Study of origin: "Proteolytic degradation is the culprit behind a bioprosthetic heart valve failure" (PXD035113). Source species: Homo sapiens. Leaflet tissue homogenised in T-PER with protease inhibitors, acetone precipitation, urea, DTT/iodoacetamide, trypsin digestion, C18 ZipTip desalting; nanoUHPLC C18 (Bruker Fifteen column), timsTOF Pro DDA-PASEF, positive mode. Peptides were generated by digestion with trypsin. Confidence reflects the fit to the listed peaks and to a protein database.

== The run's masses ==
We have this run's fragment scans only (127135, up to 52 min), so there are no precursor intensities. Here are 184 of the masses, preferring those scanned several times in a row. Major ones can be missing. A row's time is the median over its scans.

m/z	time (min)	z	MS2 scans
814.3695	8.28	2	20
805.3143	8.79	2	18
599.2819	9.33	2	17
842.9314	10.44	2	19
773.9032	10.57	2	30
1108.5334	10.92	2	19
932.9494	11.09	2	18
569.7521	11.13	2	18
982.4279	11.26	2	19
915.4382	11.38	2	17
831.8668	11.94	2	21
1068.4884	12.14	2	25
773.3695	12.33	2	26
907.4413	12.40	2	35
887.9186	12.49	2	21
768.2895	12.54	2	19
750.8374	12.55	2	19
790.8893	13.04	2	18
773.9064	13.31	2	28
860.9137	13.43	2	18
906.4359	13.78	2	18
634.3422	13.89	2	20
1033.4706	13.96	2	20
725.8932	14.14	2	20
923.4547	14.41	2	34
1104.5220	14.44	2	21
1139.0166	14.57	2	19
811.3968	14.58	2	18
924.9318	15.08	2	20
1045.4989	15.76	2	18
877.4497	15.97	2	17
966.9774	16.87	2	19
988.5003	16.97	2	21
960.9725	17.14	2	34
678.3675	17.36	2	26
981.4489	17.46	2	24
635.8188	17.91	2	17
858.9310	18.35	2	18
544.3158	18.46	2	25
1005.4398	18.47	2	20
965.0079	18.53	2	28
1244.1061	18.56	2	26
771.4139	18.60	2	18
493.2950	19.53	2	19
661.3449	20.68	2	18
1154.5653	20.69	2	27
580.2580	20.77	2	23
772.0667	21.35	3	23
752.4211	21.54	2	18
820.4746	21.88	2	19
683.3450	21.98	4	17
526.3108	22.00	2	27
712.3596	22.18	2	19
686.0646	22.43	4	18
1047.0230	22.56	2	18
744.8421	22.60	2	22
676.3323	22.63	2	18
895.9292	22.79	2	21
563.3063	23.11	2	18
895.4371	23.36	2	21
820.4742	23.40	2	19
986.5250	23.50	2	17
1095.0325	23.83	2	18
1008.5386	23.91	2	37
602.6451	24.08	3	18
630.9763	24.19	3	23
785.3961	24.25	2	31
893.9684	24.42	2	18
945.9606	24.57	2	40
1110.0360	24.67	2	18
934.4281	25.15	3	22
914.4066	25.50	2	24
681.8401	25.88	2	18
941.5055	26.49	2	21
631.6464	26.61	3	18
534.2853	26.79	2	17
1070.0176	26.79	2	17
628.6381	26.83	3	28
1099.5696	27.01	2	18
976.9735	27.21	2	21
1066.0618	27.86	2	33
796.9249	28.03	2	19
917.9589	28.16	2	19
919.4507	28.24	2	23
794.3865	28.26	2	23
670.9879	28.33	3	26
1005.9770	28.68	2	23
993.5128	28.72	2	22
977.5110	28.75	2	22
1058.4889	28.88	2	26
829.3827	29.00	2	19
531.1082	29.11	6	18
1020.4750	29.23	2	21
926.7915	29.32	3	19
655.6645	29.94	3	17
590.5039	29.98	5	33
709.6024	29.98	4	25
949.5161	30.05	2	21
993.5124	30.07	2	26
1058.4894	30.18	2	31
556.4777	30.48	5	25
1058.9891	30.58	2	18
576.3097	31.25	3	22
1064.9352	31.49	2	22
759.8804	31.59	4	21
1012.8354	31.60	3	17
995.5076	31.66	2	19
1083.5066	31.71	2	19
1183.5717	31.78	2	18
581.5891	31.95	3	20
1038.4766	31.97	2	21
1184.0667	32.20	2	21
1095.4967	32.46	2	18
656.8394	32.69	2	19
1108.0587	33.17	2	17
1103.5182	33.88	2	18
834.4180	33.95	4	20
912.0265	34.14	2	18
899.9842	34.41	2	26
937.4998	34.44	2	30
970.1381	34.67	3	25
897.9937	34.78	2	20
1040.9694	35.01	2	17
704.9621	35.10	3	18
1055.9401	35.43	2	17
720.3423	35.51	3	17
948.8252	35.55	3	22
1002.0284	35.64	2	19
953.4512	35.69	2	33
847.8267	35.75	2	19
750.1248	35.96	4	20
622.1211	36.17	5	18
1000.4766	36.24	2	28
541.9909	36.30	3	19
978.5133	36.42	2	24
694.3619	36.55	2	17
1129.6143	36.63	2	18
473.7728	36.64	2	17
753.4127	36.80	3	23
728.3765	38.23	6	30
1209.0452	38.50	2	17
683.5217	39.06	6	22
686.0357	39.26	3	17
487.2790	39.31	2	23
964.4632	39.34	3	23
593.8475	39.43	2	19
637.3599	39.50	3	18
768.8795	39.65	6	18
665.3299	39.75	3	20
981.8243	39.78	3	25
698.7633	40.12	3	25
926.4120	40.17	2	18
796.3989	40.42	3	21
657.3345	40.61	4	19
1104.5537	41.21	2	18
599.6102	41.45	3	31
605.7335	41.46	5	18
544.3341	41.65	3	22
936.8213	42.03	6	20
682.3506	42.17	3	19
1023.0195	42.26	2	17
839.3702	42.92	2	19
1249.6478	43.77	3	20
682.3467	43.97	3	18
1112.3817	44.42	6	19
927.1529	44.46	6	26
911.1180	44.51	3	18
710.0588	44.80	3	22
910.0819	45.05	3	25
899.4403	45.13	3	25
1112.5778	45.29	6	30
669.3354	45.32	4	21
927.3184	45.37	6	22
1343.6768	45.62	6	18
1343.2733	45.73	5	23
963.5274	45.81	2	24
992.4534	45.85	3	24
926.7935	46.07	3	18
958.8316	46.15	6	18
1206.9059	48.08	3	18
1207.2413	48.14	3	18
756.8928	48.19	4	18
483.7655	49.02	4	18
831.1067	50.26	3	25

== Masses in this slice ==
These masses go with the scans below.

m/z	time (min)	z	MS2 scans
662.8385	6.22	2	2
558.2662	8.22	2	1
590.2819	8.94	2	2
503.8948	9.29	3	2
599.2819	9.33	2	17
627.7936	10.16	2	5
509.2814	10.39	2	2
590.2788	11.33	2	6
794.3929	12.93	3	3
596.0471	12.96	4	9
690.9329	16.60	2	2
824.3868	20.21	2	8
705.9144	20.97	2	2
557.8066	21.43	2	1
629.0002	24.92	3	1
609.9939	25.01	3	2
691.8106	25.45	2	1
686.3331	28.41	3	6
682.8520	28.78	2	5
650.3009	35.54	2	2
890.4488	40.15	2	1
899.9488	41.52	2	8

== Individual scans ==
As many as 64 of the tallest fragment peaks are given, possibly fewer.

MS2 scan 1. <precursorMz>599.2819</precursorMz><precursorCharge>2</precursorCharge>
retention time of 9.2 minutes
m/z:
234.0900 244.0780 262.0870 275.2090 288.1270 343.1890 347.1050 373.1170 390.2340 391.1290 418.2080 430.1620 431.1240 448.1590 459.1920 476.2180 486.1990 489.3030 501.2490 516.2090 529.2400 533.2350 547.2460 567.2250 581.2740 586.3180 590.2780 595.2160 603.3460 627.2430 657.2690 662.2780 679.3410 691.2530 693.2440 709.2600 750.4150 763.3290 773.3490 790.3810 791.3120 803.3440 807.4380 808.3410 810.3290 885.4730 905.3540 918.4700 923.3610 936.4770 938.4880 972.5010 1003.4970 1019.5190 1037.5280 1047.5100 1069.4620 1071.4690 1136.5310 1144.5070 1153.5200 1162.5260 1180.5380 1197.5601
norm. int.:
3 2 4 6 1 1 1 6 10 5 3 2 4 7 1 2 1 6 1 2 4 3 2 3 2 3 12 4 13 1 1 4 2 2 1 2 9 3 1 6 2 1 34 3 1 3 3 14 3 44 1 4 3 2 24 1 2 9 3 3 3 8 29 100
Assigned peaks: y2 +KK (275.2090) | y3 +D (390.2340) | y4 +V (489.3030) | y5 +N (603.3460) | y6 +F (750.4150) | y7 +G (807.4380) | y8 +E (936.4770) | y9 +T (1037.5280) | b2 +C(+57.02)T (262.0870) | b3 +E (391.1290) | b5 +GF (595.2160) | b6 +N (709.2600) | b7 +V (808.3410) | b8 +D (923.3610) | y5-NH3 (586.3180) | y8-H2O (918.4700) | y9-H2O (1019.5190) | b2-H2O (244.0780) | b3-H2O (373.1170) | b6-H2O (691.2530) | b7-NH3 (791.3120) | b8-H2O (905.3540) | a2 (234.0900) | a5 (567.2250) | prec-H2O++ (590.2780) | prec (1197.5601) | internal GFNV (418.2080) | internal FNVD (476.2180)
Possible identities:
* C(+57.02)TEGFNVDKK (confidence 0.99)

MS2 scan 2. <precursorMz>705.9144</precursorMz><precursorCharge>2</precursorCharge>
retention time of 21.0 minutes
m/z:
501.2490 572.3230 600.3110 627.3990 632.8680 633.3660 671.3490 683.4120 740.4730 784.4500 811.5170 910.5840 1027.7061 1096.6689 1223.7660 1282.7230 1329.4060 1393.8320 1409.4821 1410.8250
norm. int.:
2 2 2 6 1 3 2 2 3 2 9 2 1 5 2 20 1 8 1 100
Assigned peaks: y5 (627.3990) | y6 +L (740.4730) | y7 +A (811.5170) | y8 +V (910.5840) | y9 +W (1096.6689) | y11 +GE (1282.7230) | b4 (501.2490) | b5 +V (600.3110) | b6 +A (671.3490) | b7 +L (784.4500) | b11++ (632.8680) | y11-NH3++ (633.3660) | a5 (572.3230) | prec (1410.8250)
Possible identities:
* KGEWVALNPLRK (confidence 0.99)

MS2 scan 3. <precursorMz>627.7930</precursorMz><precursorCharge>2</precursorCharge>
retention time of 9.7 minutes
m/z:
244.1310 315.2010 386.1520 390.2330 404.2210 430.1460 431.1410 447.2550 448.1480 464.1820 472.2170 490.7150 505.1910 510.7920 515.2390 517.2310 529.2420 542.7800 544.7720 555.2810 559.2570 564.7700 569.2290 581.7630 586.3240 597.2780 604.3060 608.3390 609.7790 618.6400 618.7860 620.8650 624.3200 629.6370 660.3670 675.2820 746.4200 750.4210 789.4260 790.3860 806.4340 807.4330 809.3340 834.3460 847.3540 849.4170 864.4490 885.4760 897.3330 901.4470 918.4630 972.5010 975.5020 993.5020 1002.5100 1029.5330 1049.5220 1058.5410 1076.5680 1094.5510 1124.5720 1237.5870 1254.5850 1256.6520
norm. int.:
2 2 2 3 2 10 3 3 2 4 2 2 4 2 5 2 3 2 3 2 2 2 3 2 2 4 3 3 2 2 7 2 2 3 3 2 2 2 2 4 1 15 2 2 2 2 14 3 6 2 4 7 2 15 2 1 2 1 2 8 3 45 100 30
Assigned peaks: y3 +DK(+57.02)K (447.2550) | y5 +NV (660.3670) | y6 +F (807.4330) | y6++ (404.2210) | y7 +G (864.4490) | y8 +E (993.5020) | y9 +T (1094.5510) | b4 (448.1480) | y2-NH3 (315.2010) | y6-H2O (789.4260) | prec-H2O++ (618.7860)
Possible identities:
* C(+57.02)TEGFNVDK(+57.02)K (confidence 0.45)
* C(+57.02)TE(+57.02)GFNVDKK (confidence 0.20)
* C(+57.02)TEGFNVD(+57.02)KK (confidence 0.10)

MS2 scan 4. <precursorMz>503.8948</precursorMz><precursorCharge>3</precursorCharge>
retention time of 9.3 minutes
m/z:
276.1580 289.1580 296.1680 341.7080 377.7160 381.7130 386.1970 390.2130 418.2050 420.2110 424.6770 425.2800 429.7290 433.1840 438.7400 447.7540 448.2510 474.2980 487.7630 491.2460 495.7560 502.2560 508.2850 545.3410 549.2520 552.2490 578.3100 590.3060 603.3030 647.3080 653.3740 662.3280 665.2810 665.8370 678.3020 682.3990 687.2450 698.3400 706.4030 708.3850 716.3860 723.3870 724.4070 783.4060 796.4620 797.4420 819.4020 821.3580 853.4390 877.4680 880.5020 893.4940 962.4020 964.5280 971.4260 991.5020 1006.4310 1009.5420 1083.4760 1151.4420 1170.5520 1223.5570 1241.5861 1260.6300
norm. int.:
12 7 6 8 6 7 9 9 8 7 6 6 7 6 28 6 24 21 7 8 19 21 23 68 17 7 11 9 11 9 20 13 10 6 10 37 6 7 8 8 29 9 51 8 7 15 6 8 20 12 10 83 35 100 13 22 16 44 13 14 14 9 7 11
Assigned peaks: y4 (549.2520) | y5 +L (662.3280) | y8 +GDH (971.4260) | y10 +AQ (1170.5520) | y11 +A (1241.5861) | b8++ (424.6770) | y11-H2O (1223.5570) | y12-NH3++ (678.3020)
Possible identities:
* HMAAQGDHLDC(+57.02)VR (confidence 0.45)

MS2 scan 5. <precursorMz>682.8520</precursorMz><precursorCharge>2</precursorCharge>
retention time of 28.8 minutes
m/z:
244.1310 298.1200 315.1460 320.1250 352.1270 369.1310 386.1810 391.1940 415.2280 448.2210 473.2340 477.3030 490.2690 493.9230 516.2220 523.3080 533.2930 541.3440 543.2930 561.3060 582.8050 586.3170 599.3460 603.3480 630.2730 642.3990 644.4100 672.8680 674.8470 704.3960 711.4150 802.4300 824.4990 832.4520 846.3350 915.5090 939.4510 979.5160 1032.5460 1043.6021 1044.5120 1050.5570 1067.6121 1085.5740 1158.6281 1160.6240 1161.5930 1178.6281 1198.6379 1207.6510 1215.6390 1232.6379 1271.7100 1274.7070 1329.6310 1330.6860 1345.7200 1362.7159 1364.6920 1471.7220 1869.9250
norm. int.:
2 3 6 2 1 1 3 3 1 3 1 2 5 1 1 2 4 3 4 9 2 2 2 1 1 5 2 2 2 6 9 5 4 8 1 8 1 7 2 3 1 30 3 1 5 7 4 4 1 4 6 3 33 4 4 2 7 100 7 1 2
Assigned peaks: y3 +SER (391.1940) | y4 +V (490.2690) | y5 +L (603.3480) | y6 +T (704.3960) | y7 +Q (832.4520) | y8 +F (979.5160) | y9 +A (1050.5570) | y10 +Q (1178.6281) | b2 +WQ (315.1460) | b3 +A (386.1810) | y4-NH3 (473.2340) | y5-NH3 (586.3170) | y9-H2O (1032.5460) | y10-H2O (1160.6240) | y10-NH3 (1161.5930) | b2-NH3 (298.1200) | b4-NH3 (516.2220) | b9-NH3 (1044.5120) | prec (1364.6920) | internal AFQT (448.2210)
Possible identities:
* WQAFQTLVSER (confidence 0.99)

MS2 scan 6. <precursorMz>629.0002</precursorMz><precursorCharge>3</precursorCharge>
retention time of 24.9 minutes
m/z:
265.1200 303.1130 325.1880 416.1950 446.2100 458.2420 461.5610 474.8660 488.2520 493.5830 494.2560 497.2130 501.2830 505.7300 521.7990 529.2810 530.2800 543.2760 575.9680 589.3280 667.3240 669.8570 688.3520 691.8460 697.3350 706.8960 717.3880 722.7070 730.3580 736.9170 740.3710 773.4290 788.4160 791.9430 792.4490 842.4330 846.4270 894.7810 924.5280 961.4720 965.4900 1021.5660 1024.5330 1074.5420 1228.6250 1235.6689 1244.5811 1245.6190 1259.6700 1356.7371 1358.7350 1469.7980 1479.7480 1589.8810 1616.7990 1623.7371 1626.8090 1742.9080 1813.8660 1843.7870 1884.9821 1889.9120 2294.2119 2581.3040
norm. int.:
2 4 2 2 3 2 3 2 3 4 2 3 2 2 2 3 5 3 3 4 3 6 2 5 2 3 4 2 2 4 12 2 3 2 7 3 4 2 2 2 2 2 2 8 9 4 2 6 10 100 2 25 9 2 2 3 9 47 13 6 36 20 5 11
Assigned peaks: y6 (717.3880) | y7 +E (846.4270) | y8 +D (961.4720) | y9 +L (1074.5420) | y10 +K(+57.02) (1259.6700) | y12 +LP (1469.7980) | y13++ +L (791.9430) | y14 +C(+57.02) (1742.9080) | b3 +AAC(+57.02) (303.1130) | b4 +L (416.1950) | b5 +L (529.2810) | b8 +PK(+57.02)L (924.5280) | y11-H2O++ (669.8570) | a5 (501.2830) | prec (1884.9821) | internal AC(+57.02)LL (458.2420) | internal K(+57.02)LDE (543.2760)
Possible identities:
* AAC(+57.02)LLPK(+57.02)LDELRDEGK (confidence 0.90)

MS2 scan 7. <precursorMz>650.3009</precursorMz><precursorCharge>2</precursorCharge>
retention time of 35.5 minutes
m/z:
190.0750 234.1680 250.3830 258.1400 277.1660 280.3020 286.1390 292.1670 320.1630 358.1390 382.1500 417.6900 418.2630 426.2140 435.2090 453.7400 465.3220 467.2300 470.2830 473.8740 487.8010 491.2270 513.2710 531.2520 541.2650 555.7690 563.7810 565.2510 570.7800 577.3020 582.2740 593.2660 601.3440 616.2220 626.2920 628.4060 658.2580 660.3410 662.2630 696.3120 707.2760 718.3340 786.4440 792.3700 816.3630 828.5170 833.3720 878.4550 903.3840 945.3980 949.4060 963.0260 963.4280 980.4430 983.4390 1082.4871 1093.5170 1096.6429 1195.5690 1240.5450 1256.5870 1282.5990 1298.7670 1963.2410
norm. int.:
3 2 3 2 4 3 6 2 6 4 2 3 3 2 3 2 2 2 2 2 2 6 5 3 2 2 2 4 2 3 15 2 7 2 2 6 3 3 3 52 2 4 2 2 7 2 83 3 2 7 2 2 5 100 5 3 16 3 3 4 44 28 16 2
Assigned peaks: y3 +MER (435.2090) | y4 +F (582.2740) | y5 +N (696.3120) | y6 +H (833.3720) | y7 +F (980.4430) | y8 +I (1093.5170) | b2 +(+43.01)-YI (320.1630) | b3 +F (467.2300) | b5 +HN (718.3340) | y4-NH3 (565.2510) | y7-NH3 (963.4280) | a2 (292.1670)
Possible identities:
* (+43.01)-YIFHNFMER (confidence 0.80)

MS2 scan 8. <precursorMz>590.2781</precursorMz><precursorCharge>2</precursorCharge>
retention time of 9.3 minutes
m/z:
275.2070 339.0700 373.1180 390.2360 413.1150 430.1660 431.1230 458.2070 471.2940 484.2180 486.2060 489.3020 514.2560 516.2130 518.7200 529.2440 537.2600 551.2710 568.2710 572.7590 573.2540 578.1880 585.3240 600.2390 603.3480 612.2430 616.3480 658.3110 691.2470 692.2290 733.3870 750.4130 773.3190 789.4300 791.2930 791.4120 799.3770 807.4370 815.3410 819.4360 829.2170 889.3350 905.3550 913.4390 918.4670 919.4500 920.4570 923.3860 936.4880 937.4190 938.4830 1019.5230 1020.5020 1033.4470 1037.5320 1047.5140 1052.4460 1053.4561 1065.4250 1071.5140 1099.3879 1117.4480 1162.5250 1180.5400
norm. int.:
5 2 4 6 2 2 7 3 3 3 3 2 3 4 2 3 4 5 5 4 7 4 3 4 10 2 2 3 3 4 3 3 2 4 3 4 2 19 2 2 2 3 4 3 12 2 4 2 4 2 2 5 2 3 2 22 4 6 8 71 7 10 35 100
Relative to scan 1, this peptide measures about 18.01 Da lighter. Shared peaks include scan 1's y2, y3, y4, y5, y6, y7 and y8. Shifted by that mass: scan 1's b3 to 373.1180, b6 to 691.2470, b8 to 905.3550, y9 to 1019.5230.
Assigned peaks: y2 +KK (275.2070) | y3 +D (390.2360) | y4 +V (489.3020) | y5 +N (603.3480) | y6 +F (750.4130) | y7 +G (807.4370) | y8 +E (936.4880) | y9 +T(-18.01) (1019.5230) | b3 +C(+57.02)T(-18.01)E (373.1180) | b6 +GFN (691.2470) | b8 +VD (905.3550) | b9 +K (1033.4470) | y4-H2O (471.2940) | y5-H2O (585.3240) | y6-NH3 (733.3870) | y7-H2O (789.4300) | y8-H2O (918.4670) | y8-NH3 (919.4500)
Possible identities:
* C(+57.02)T(-18.01)EGFNVDKK (confidence 0.90)

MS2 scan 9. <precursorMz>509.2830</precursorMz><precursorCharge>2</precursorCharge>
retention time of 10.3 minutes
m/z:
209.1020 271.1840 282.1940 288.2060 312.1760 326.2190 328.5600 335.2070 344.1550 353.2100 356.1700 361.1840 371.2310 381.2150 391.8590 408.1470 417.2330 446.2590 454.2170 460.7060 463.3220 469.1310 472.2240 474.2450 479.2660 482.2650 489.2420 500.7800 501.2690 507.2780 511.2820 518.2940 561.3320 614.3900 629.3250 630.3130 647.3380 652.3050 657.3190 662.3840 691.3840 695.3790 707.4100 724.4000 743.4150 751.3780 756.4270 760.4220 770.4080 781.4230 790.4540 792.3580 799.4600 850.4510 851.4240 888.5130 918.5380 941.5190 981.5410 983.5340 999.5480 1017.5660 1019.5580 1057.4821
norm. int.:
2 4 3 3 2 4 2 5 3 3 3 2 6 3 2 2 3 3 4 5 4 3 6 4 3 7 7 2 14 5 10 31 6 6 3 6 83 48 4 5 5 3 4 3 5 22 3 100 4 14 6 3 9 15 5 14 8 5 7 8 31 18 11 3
Assigned peaks: y2 +LR (288.2060) | y4 +TE (518.2940) | y5 +E (647.3380) | y6 +I (760.4220) | y7 +K (888.5130) | b3 +EKI (371.2310) | y4-NH3 (501.2690) | y5-H2O (629.3250) | y5-NH3 (630.3130) | b4-H2O (482.2650) | prec (1017.5660)
Possible identities:
* EKIETELR (confidence 0.85)

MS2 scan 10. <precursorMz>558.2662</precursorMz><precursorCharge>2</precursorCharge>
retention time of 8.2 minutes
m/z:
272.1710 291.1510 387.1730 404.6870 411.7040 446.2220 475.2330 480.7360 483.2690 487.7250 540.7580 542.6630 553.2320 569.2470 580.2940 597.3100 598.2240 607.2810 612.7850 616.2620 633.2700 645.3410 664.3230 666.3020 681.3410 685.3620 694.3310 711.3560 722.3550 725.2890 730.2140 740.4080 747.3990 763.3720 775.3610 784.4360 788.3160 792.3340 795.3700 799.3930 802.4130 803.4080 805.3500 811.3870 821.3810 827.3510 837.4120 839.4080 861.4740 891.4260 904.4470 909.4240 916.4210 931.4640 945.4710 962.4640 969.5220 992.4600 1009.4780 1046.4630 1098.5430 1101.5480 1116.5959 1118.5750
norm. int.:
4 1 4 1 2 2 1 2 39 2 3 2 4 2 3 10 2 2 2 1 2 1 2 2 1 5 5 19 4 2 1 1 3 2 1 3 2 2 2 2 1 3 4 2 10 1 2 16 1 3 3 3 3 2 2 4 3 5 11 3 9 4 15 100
Assigned peaks: y2 +PR (272.1710) | y4 +PN (483.2690) | y5 +N (597.3100) | y6 +N (711.3560) | y7 +Q (839.4080) | b5 (633.2700) | y5-NH3 (580.2940) | y6-NH3 (694.3310) | y7-NH3++ (411.7040) | b3-H2O (387.1730)
Possible identities:
* EFQNNPNPR (confidence 0.99)

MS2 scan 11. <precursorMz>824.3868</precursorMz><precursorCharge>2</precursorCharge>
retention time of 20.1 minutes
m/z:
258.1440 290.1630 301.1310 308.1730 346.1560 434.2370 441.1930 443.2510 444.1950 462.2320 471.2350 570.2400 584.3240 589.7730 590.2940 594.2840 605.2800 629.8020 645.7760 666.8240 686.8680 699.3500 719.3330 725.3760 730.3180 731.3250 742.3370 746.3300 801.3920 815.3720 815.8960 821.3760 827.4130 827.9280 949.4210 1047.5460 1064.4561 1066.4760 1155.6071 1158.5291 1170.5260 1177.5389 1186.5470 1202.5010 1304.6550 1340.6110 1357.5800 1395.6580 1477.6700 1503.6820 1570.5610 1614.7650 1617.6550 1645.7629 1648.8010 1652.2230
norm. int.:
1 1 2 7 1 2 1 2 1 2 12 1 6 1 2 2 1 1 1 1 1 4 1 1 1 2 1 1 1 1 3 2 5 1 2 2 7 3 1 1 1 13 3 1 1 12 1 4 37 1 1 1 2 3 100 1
Assigned peaks: y3 +WEK (462.2320) | y4 +Q (590.2940) | y5 +E (719.3330) | y7 +ET (949.4210) | y8 +D (1064.4561) | y9 +L (1177.5389) | y10 +Y (1340.6110) | y11 +H (1477.6700) | b3 +AVH (308.1730) | b4 +Y (471.2350) | b5 +L (584.3240) | b6 +D (699.3500) | b10 (1186.5470) | y2-H2O (258.1440) | y11-H2O++ (730.3180) | b3-H2O (290.1630) | b12-H2O++ (742.3370) | prec-H2O++ (815.3720) | internal HY (301.1310)
Possible identities:
* AVHYLDETEQWEK (confidence 0.99)

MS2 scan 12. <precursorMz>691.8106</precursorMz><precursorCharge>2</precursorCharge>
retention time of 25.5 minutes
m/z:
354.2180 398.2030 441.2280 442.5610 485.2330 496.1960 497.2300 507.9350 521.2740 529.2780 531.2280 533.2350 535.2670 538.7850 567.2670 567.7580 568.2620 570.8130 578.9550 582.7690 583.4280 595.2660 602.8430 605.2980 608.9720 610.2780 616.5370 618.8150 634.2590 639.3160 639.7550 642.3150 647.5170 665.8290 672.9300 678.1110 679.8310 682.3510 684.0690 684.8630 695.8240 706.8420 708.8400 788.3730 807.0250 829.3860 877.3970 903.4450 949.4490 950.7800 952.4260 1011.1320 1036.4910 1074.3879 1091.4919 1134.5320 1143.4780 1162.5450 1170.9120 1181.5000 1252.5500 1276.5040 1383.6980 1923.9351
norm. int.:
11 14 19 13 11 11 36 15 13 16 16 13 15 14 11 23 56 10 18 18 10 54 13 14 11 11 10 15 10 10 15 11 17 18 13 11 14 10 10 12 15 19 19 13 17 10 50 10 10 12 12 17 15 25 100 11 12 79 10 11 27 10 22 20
Assigned peaks: y8 (788.3730) | b4 (496.1960) | b5 +V (595.2660) | b8 +PGQ (877.3970) | b10 +VD (1091.4919) | b11 +A (1162.5450) | a5 (567.2670) | a11 (1134.5320)
Possible identities:
* DWHGVPGQVDAAM (confidence 0.75)

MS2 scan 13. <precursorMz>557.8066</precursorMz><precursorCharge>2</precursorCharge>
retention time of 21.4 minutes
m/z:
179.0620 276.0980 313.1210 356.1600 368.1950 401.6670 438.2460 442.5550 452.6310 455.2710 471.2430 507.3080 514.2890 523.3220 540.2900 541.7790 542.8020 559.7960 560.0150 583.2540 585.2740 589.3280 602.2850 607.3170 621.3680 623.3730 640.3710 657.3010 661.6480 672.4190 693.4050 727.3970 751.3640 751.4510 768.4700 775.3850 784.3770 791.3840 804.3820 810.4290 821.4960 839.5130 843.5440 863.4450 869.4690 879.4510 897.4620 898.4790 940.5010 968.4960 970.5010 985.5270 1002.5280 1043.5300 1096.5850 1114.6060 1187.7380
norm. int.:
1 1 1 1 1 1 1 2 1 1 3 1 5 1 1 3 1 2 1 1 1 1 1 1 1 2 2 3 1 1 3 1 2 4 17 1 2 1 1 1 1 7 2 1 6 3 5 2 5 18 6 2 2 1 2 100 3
Assigned peaks: y7 (768.4700) | y8 +A (839.5130) | y10++ +GM (514.2890) | b3 +SGM (276.0980) | b8 (784.3770) | b9 +L (897.4620) | b10 +A (968.4960) | y7-NH3 (751.4510) | y8-H2O (821.4960) | b9-H2O (879.4510) | a9 (869.4690) | a10 (940.5010) | prec (1114.6060) | internal PRPS (438.2460)
Possible identities:
* SGMAPRPSLAK (confidence 0.99)

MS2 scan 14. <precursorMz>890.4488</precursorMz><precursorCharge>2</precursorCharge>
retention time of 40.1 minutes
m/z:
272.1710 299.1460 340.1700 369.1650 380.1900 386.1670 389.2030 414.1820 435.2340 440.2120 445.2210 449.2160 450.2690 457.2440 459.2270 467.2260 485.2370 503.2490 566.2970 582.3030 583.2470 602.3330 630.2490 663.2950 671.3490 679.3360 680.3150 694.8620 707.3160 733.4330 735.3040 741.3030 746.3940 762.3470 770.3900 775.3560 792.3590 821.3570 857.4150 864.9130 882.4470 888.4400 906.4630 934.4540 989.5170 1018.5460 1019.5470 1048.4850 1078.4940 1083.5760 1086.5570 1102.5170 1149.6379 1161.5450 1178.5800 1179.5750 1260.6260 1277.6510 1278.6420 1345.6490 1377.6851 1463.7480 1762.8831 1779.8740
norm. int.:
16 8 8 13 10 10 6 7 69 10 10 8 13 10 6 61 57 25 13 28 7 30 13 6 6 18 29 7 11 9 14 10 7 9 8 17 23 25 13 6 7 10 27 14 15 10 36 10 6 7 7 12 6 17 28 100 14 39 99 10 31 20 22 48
Assigned peaks: -
Possible identities: unidentified

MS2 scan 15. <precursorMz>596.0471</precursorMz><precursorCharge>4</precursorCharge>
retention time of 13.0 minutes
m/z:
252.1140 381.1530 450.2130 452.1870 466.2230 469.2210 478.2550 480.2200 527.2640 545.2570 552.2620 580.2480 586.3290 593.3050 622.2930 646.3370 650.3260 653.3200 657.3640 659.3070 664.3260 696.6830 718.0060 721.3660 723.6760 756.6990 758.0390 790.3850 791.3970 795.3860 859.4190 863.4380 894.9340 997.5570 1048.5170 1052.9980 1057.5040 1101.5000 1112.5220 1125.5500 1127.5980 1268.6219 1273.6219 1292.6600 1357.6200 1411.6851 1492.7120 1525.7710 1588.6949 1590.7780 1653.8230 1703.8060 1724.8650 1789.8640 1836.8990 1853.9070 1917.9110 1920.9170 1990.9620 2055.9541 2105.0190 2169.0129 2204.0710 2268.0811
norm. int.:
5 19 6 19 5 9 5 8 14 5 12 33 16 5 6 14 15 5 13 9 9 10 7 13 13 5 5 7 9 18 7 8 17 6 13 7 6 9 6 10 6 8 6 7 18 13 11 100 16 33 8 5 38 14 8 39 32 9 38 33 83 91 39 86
Assigned peaks: y3 +QM(+15.99)R (450.2130) | y5 +SL (650.3260) | y6 +A (721.3660) | y9 +PYM (1112.5220) | y10 +R (1268.6219) | y12 +HS (1492.7120) | y13++ +P (795.3860) | y14++ +Q (859.4190) | y15++ +A (894.9340) | y16 +E (1917.9110) | y19 +GGH (2169.0129) | y19+++ (723.6760) | y20 +V (2268.0811) | y20+++ (756.6990) | b6 (593.3050) | y5-CH4SO (586.3290) | y6-CH4SO (657.3640) | y13-CH4SO (1525.7710) | y14-CH4SO (1653.8230) | y15-CH4SO (1724.8650) | y16-CH4SO (1853.9070) | y17-CH4SO (1990.9620) | y19-CH4SO (2105.0190) | y20-CH4SO (2204.0710) | y20-H2O++ (1125.5500) | b7-H2O (646.3370) | internal GGHE (381.1530) | internal PHSR (478.2550)
Possible identities:
* IVGGHEAQPHSRPYMASLQM(+15.99)R (confidence 0.99)

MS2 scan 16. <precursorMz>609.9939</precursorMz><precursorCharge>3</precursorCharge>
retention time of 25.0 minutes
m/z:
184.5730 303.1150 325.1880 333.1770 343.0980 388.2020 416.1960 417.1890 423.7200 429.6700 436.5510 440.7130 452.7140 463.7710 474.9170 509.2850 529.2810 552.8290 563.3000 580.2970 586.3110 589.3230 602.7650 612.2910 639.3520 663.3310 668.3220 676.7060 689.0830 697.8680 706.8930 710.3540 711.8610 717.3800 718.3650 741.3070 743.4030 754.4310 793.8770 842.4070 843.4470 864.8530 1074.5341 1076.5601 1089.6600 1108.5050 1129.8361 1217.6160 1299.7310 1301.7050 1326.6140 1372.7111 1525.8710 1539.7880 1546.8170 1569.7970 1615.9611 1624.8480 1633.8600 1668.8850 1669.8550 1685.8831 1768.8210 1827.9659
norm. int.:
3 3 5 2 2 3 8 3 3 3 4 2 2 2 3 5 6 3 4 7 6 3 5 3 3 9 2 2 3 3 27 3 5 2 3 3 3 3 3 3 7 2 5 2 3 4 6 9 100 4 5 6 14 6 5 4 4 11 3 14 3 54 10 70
Compared with scan 6, this peptide measures about 57.02 Da lighter. Shared peaks include that scan's b3, b4, b5, y6 and y9. Moved by the same mass: scan 6's y14 to 1685.8831.
Assigned peaks: y3 +EGK (333.1770) | y6 +LRD (717.3800) | y7++ +E (423.7200) | y9 +LD (1074.5341) | y12++ +LPK (706.8930) | y13 +L (1525.8710) | y14 +C(+57.02) (1685.8831) | y14++ (843.4470) | y15+++ +A (586.3110) | b3 +AAC(+57.02) (303.1150) | b4 +L (416.1960) | b5 +L (529.2810) | b7 +PK (754.4310) | b14 (1624.8480) | y14-NH3 (1668.8850) | a4 (388.2020) | prec (1827.9659)
Possible identities:
* AAC(+57.02)LLPKLDELRDEGK (confidence 0.99)

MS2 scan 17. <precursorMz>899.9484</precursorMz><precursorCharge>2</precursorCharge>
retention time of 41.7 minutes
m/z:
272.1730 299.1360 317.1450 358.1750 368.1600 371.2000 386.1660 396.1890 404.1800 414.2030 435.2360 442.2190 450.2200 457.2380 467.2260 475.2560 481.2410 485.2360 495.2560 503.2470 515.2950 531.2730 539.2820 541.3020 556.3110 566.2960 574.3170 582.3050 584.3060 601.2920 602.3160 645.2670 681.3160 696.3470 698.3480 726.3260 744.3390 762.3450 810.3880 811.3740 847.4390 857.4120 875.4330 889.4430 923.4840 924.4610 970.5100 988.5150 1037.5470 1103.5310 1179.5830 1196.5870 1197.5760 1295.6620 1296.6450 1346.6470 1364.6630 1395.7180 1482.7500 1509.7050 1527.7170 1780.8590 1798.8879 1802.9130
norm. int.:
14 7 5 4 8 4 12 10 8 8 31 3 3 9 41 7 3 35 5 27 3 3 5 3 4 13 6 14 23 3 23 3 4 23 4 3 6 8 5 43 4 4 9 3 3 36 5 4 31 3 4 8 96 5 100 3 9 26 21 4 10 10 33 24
Assigned peaks: y2 +PR (272.1730) | y3 +Y (435.2360) | y4 +F (582.3050) | y5 +N (696.3470) | y6 +N(+0.98) (811.3740) | y7 +L (924.4610) | y8 +L (1037.5470) | y9 +C(+57.02) (1197.5760) | y10 +V (1296.6450) | y11 +V (1395.7180) | y12 +S (1482.7500) | b4 (317.1450) | b5 +S (404.1800) | b6 +V (503.2470) | b7 +V (602.3160) | b8 +C(+57.02) (762.3450) | b9 +L (875.4330) | b10 +L (988.5150) | b11 +N(+0.98) (1103.5310) | b13 +NF (1364.6630) | b14 +Y (1527.7170) | b4-H2O (299.1360) | b5-H2O (386.1660) | b6-H2O (485.2360) | b7-H2O (584.3060) | b8-H2O (744.3390) | b9-H2O (857.4120) | b10-H2O (970.5100) | b13-H2O (1346.6470) | b14-H2O (1509.7050) | a6 (475.2560) | a7 (574.3170) | a9 (847.4390) | prec (1798.8879)
Possible identities:
* SGTASVVC(+57.02)LLN(+0.98)NFYPR (confidence 0.98)

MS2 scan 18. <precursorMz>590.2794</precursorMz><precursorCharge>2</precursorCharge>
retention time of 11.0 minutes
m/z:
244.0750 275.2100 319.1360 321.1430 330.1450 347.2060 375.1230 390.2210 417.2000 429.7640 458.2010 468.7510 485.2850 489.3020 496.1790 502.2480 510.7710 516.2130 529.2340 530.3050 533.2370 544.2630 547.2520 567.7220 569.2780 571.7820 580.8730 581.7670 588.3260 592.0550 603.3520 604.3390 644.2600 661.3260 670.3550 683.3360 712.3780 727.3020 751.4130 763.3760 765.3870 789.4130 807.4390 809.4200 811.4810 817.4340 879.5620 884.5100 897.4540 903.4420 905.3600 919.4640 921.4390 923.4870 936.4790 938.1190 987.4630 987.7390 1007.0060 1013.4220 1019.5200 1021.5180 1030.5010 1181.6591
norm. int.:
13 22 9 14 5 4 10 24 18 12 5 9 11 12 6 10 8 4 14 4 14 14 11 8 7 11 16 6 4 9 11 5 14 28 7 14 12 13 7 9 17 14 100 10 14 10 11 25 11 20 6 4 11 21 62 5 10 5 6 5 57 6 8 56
Same precursor as scan 8, but 2 min later. Recurring here: scan 8's b8, y2, y4, y5, y7, y8 and y9.
Assigned peaks: y2 +KK (275.2100) | y4 +VD (489.3020) | y5 +N (603.3520) | y7 +GF (807.4390) | y8 +E (936.4790) | y8++ (468.7510) | y9 +T(-18.01) (1019.5200) | b2 +C(+57.02)T(-18.01) (244.0750) | b8 (905.3600) | y7-H2O (789.4130) | y8-NH3 (919.4640) | prec-NH3++ (581.7670)
Possible identities:
* C(+57.02)T(-18.01)EGFNVDKK (confidence 0.90)

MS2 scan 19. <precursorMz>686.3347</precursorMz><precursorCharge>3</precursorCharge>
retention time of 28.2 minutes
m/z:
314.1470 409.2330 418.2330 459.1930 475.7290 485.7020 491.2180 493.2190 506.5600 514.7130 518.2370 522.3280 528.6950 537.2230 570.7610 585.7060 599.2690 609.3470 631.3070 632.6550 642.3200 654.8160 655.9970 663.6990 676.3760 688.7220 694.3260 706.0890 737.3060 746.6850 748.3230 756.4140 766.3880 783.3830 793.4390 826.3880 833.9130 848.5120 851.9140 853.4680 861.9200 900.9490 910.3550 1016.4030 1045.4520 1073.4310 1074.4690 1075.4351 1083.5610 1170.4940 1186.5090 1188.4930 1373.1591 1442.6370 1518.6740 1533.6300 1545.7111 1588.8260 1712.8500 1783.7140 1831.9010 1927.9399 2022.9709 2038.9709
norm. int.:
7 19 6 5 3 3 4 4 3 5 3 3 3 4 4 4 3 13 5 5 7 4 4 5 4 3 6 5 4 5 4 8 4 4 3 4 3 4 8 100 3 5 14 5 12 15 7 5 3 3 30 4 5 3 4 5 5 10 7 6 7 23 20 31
Assigned peaks: y3 +PHR (409.2330) | y5 +SL (609.3470) | y6 +F (756.4140) | y7 +P (853.4680) | y13++ (851.9140) | y15 +PQ (1927.9399) | y7-H2O++ (418.2330) | b8-H2O (1073.4310) | b8-H2O++ (537.2230) | b9-H2O (1186.5090)
Possible identities:
* EPQDTYH(+57.02)YLPFSLPHR (confidence 0.25)
* EPQD(+57.02)TYHYLPFSLPHR (confidence 0.10)

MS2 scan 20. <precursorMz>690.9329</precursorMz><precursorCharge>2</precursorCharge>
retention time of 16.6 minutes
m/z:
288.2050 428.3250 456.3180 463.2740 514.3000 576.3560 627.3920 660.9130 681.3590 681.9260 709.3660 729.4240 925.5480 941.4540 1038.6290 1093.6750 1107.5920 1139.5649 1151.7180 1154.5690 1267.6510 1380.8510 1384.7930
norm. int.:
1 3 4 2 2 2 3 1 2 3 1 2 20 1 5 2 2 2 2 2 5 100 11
Assigned peaks: y2 +IR (288.2050) | y4 +PE (514.3000) | y6 +SK (729.4240) | y8 +PV (925.5480) | y8++ (463.2740) | y9 +L (1038.6290) | y10 +L (1151.7180) | y10++ (576.3560) | b4 (456.3180) | b10 (1093.6750) | a4 (428.3250) | prec-H2O++ (681.9260) | prec (1380.8510)
Possible identities:
* KTLLPVSKPEIR (confidence 0.99)

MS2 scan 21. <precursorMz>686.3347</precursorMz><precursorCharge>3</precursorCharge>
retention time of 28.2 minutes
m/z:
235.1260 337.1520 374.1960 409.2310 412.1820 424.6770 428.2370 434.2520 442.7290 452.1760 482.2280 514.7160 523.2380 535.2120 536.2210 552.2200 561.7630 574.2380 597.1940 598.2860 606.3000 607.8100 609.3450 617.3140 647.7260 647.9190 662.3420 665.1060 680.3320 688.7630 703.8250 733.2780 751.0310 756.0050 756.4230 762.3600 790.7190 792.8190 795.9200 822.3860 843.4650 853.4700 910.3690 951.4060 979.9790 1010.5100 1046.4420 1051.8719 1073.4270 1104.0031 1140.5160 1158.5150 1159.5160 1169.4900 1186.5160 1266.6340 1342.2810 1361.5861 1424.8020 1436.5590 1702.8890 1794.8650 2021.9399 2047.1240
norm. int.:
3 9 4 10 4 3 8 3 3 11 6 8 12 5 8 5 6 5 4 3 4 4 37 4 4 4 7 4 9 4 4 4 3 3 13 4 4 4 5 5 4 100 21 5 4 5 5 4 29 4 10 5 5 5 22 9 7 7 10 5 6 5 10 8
Assigned peaks: y3 +PHR (409.2310) | y5 +SL (609.3450) | y6 +F (756.4230) | y7 +P (853.4700) | y10++ +H(+57.02)YL (662.3420) | b3-H2O (337.1520) | b4-H2O (452.1760) | b7-H2O (910.3690) | b8-H2O (1073.4270) | b9-H2O (1186.5160) | prec-H2O+++ (680.3320)
Possible identities:
* EPQDTYH(+57.02)YLPFSLPHR (confidence 0.40)

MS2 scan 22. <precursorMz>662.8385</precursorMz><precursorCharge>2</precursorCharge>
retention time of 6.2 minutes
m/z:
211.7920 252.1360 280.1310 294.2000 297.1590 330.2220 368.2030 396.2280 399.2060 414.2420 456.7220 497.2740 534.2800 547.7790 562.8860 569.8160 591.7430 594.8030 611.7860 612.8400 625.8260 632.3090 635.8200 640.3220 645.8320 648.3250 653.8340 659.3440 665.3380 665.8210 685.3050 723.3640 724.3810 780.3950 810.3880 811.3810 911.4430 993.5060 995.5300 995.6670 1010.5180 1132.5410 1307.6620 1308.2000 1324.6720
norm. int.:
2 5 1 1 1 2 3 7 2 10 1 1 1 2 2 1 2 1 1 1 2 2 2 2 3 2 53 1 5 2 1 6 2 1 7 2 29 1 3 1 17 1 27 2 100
Assigned peaks: y7 (723.3640) | y8 +S (810.3880) | y9 +T (911.4430) | y10 +V (1010.5180) | y11++ +K (569.8160) | b3 +(+57.02)-EKV (414.2420) | b6 +TSG (659.3440) | y6-H2O (648.3250) | y10-NH3 (993.5060) | b2-H2O (297.1590) | b3-H2O (396.2280) | b4-H2O (497.2740) | b11-H2O (1132.5410) | prec-H2O++ (653.8340) | prec (1324.6720)
Possible identities:
* (+57.02)-EKVTSGSTTTTR (confidence 0.45)
* E(+57.02)KVTSGSTTTTR (confidence 0.35)
* EK(+57.02)VTSGSTTTTR (confidence 0.10)

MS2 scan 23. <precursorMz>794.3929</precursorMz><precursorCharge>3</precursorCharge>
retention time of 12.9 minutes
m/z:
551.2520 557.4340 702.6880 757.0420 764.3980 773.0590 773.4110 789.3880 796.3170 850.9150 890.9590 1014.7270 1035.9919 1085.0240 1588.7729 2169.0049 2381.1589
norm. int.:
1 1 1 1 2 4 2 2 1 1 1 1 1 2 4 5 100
Assigned peaks: -
Possible identities: not identified

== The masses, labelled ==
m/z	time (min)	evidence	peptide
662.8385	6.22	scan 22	(+57.02)-EKVTSGSTTTTR (site uncertain)
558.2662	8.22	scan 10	EFQNNPNPR
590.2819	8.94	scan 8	C(+57.02)T(-18.01)EGFNVDKK
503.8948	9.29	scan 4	HMAAQGDHLDC(+57.02)VR (only a guess)
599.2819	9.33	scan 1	C(+57.02)TEGFNVDKK
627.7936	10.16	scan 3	C(+57.02)TEGFNVDK(+57.02)K (only a guess)
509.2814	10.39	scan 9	EKIETELR
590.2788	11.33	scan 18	C(+57.02)T(-18.01)EGFNVDKK
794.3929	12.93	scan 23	unknown
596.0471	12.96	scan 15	IVGGHEAQPHSRPYMASLQM(+15.99)R
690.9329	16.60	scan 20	KTLLPVSKPEIR
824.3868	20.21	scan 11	AVHYLDETEQWEK
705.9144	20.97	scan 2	KGEWVALNPLRK
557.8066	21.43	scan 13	SGMAPRPSLAK
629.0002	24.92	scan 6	AAC(+57.02)LLPK(+57.02)LDELRDEGK
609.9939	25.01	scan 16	AAC(+57.02)LLPKLDELRDEGK
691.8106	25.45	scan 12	DWHGVPGQVDAAM (uncertain)
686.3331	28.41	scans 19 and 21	EPQDTYH(+57.02)YLPFSLPHR (only a guess)
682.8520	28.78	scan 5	WQAFQTLVSER
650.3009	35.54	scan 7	(+43.01)-YIFHNFMER (uncertain)
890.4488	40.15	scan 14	unknown
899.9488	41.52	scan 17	SGTASVVC(+57.02)LLN(+0.98)NFYPR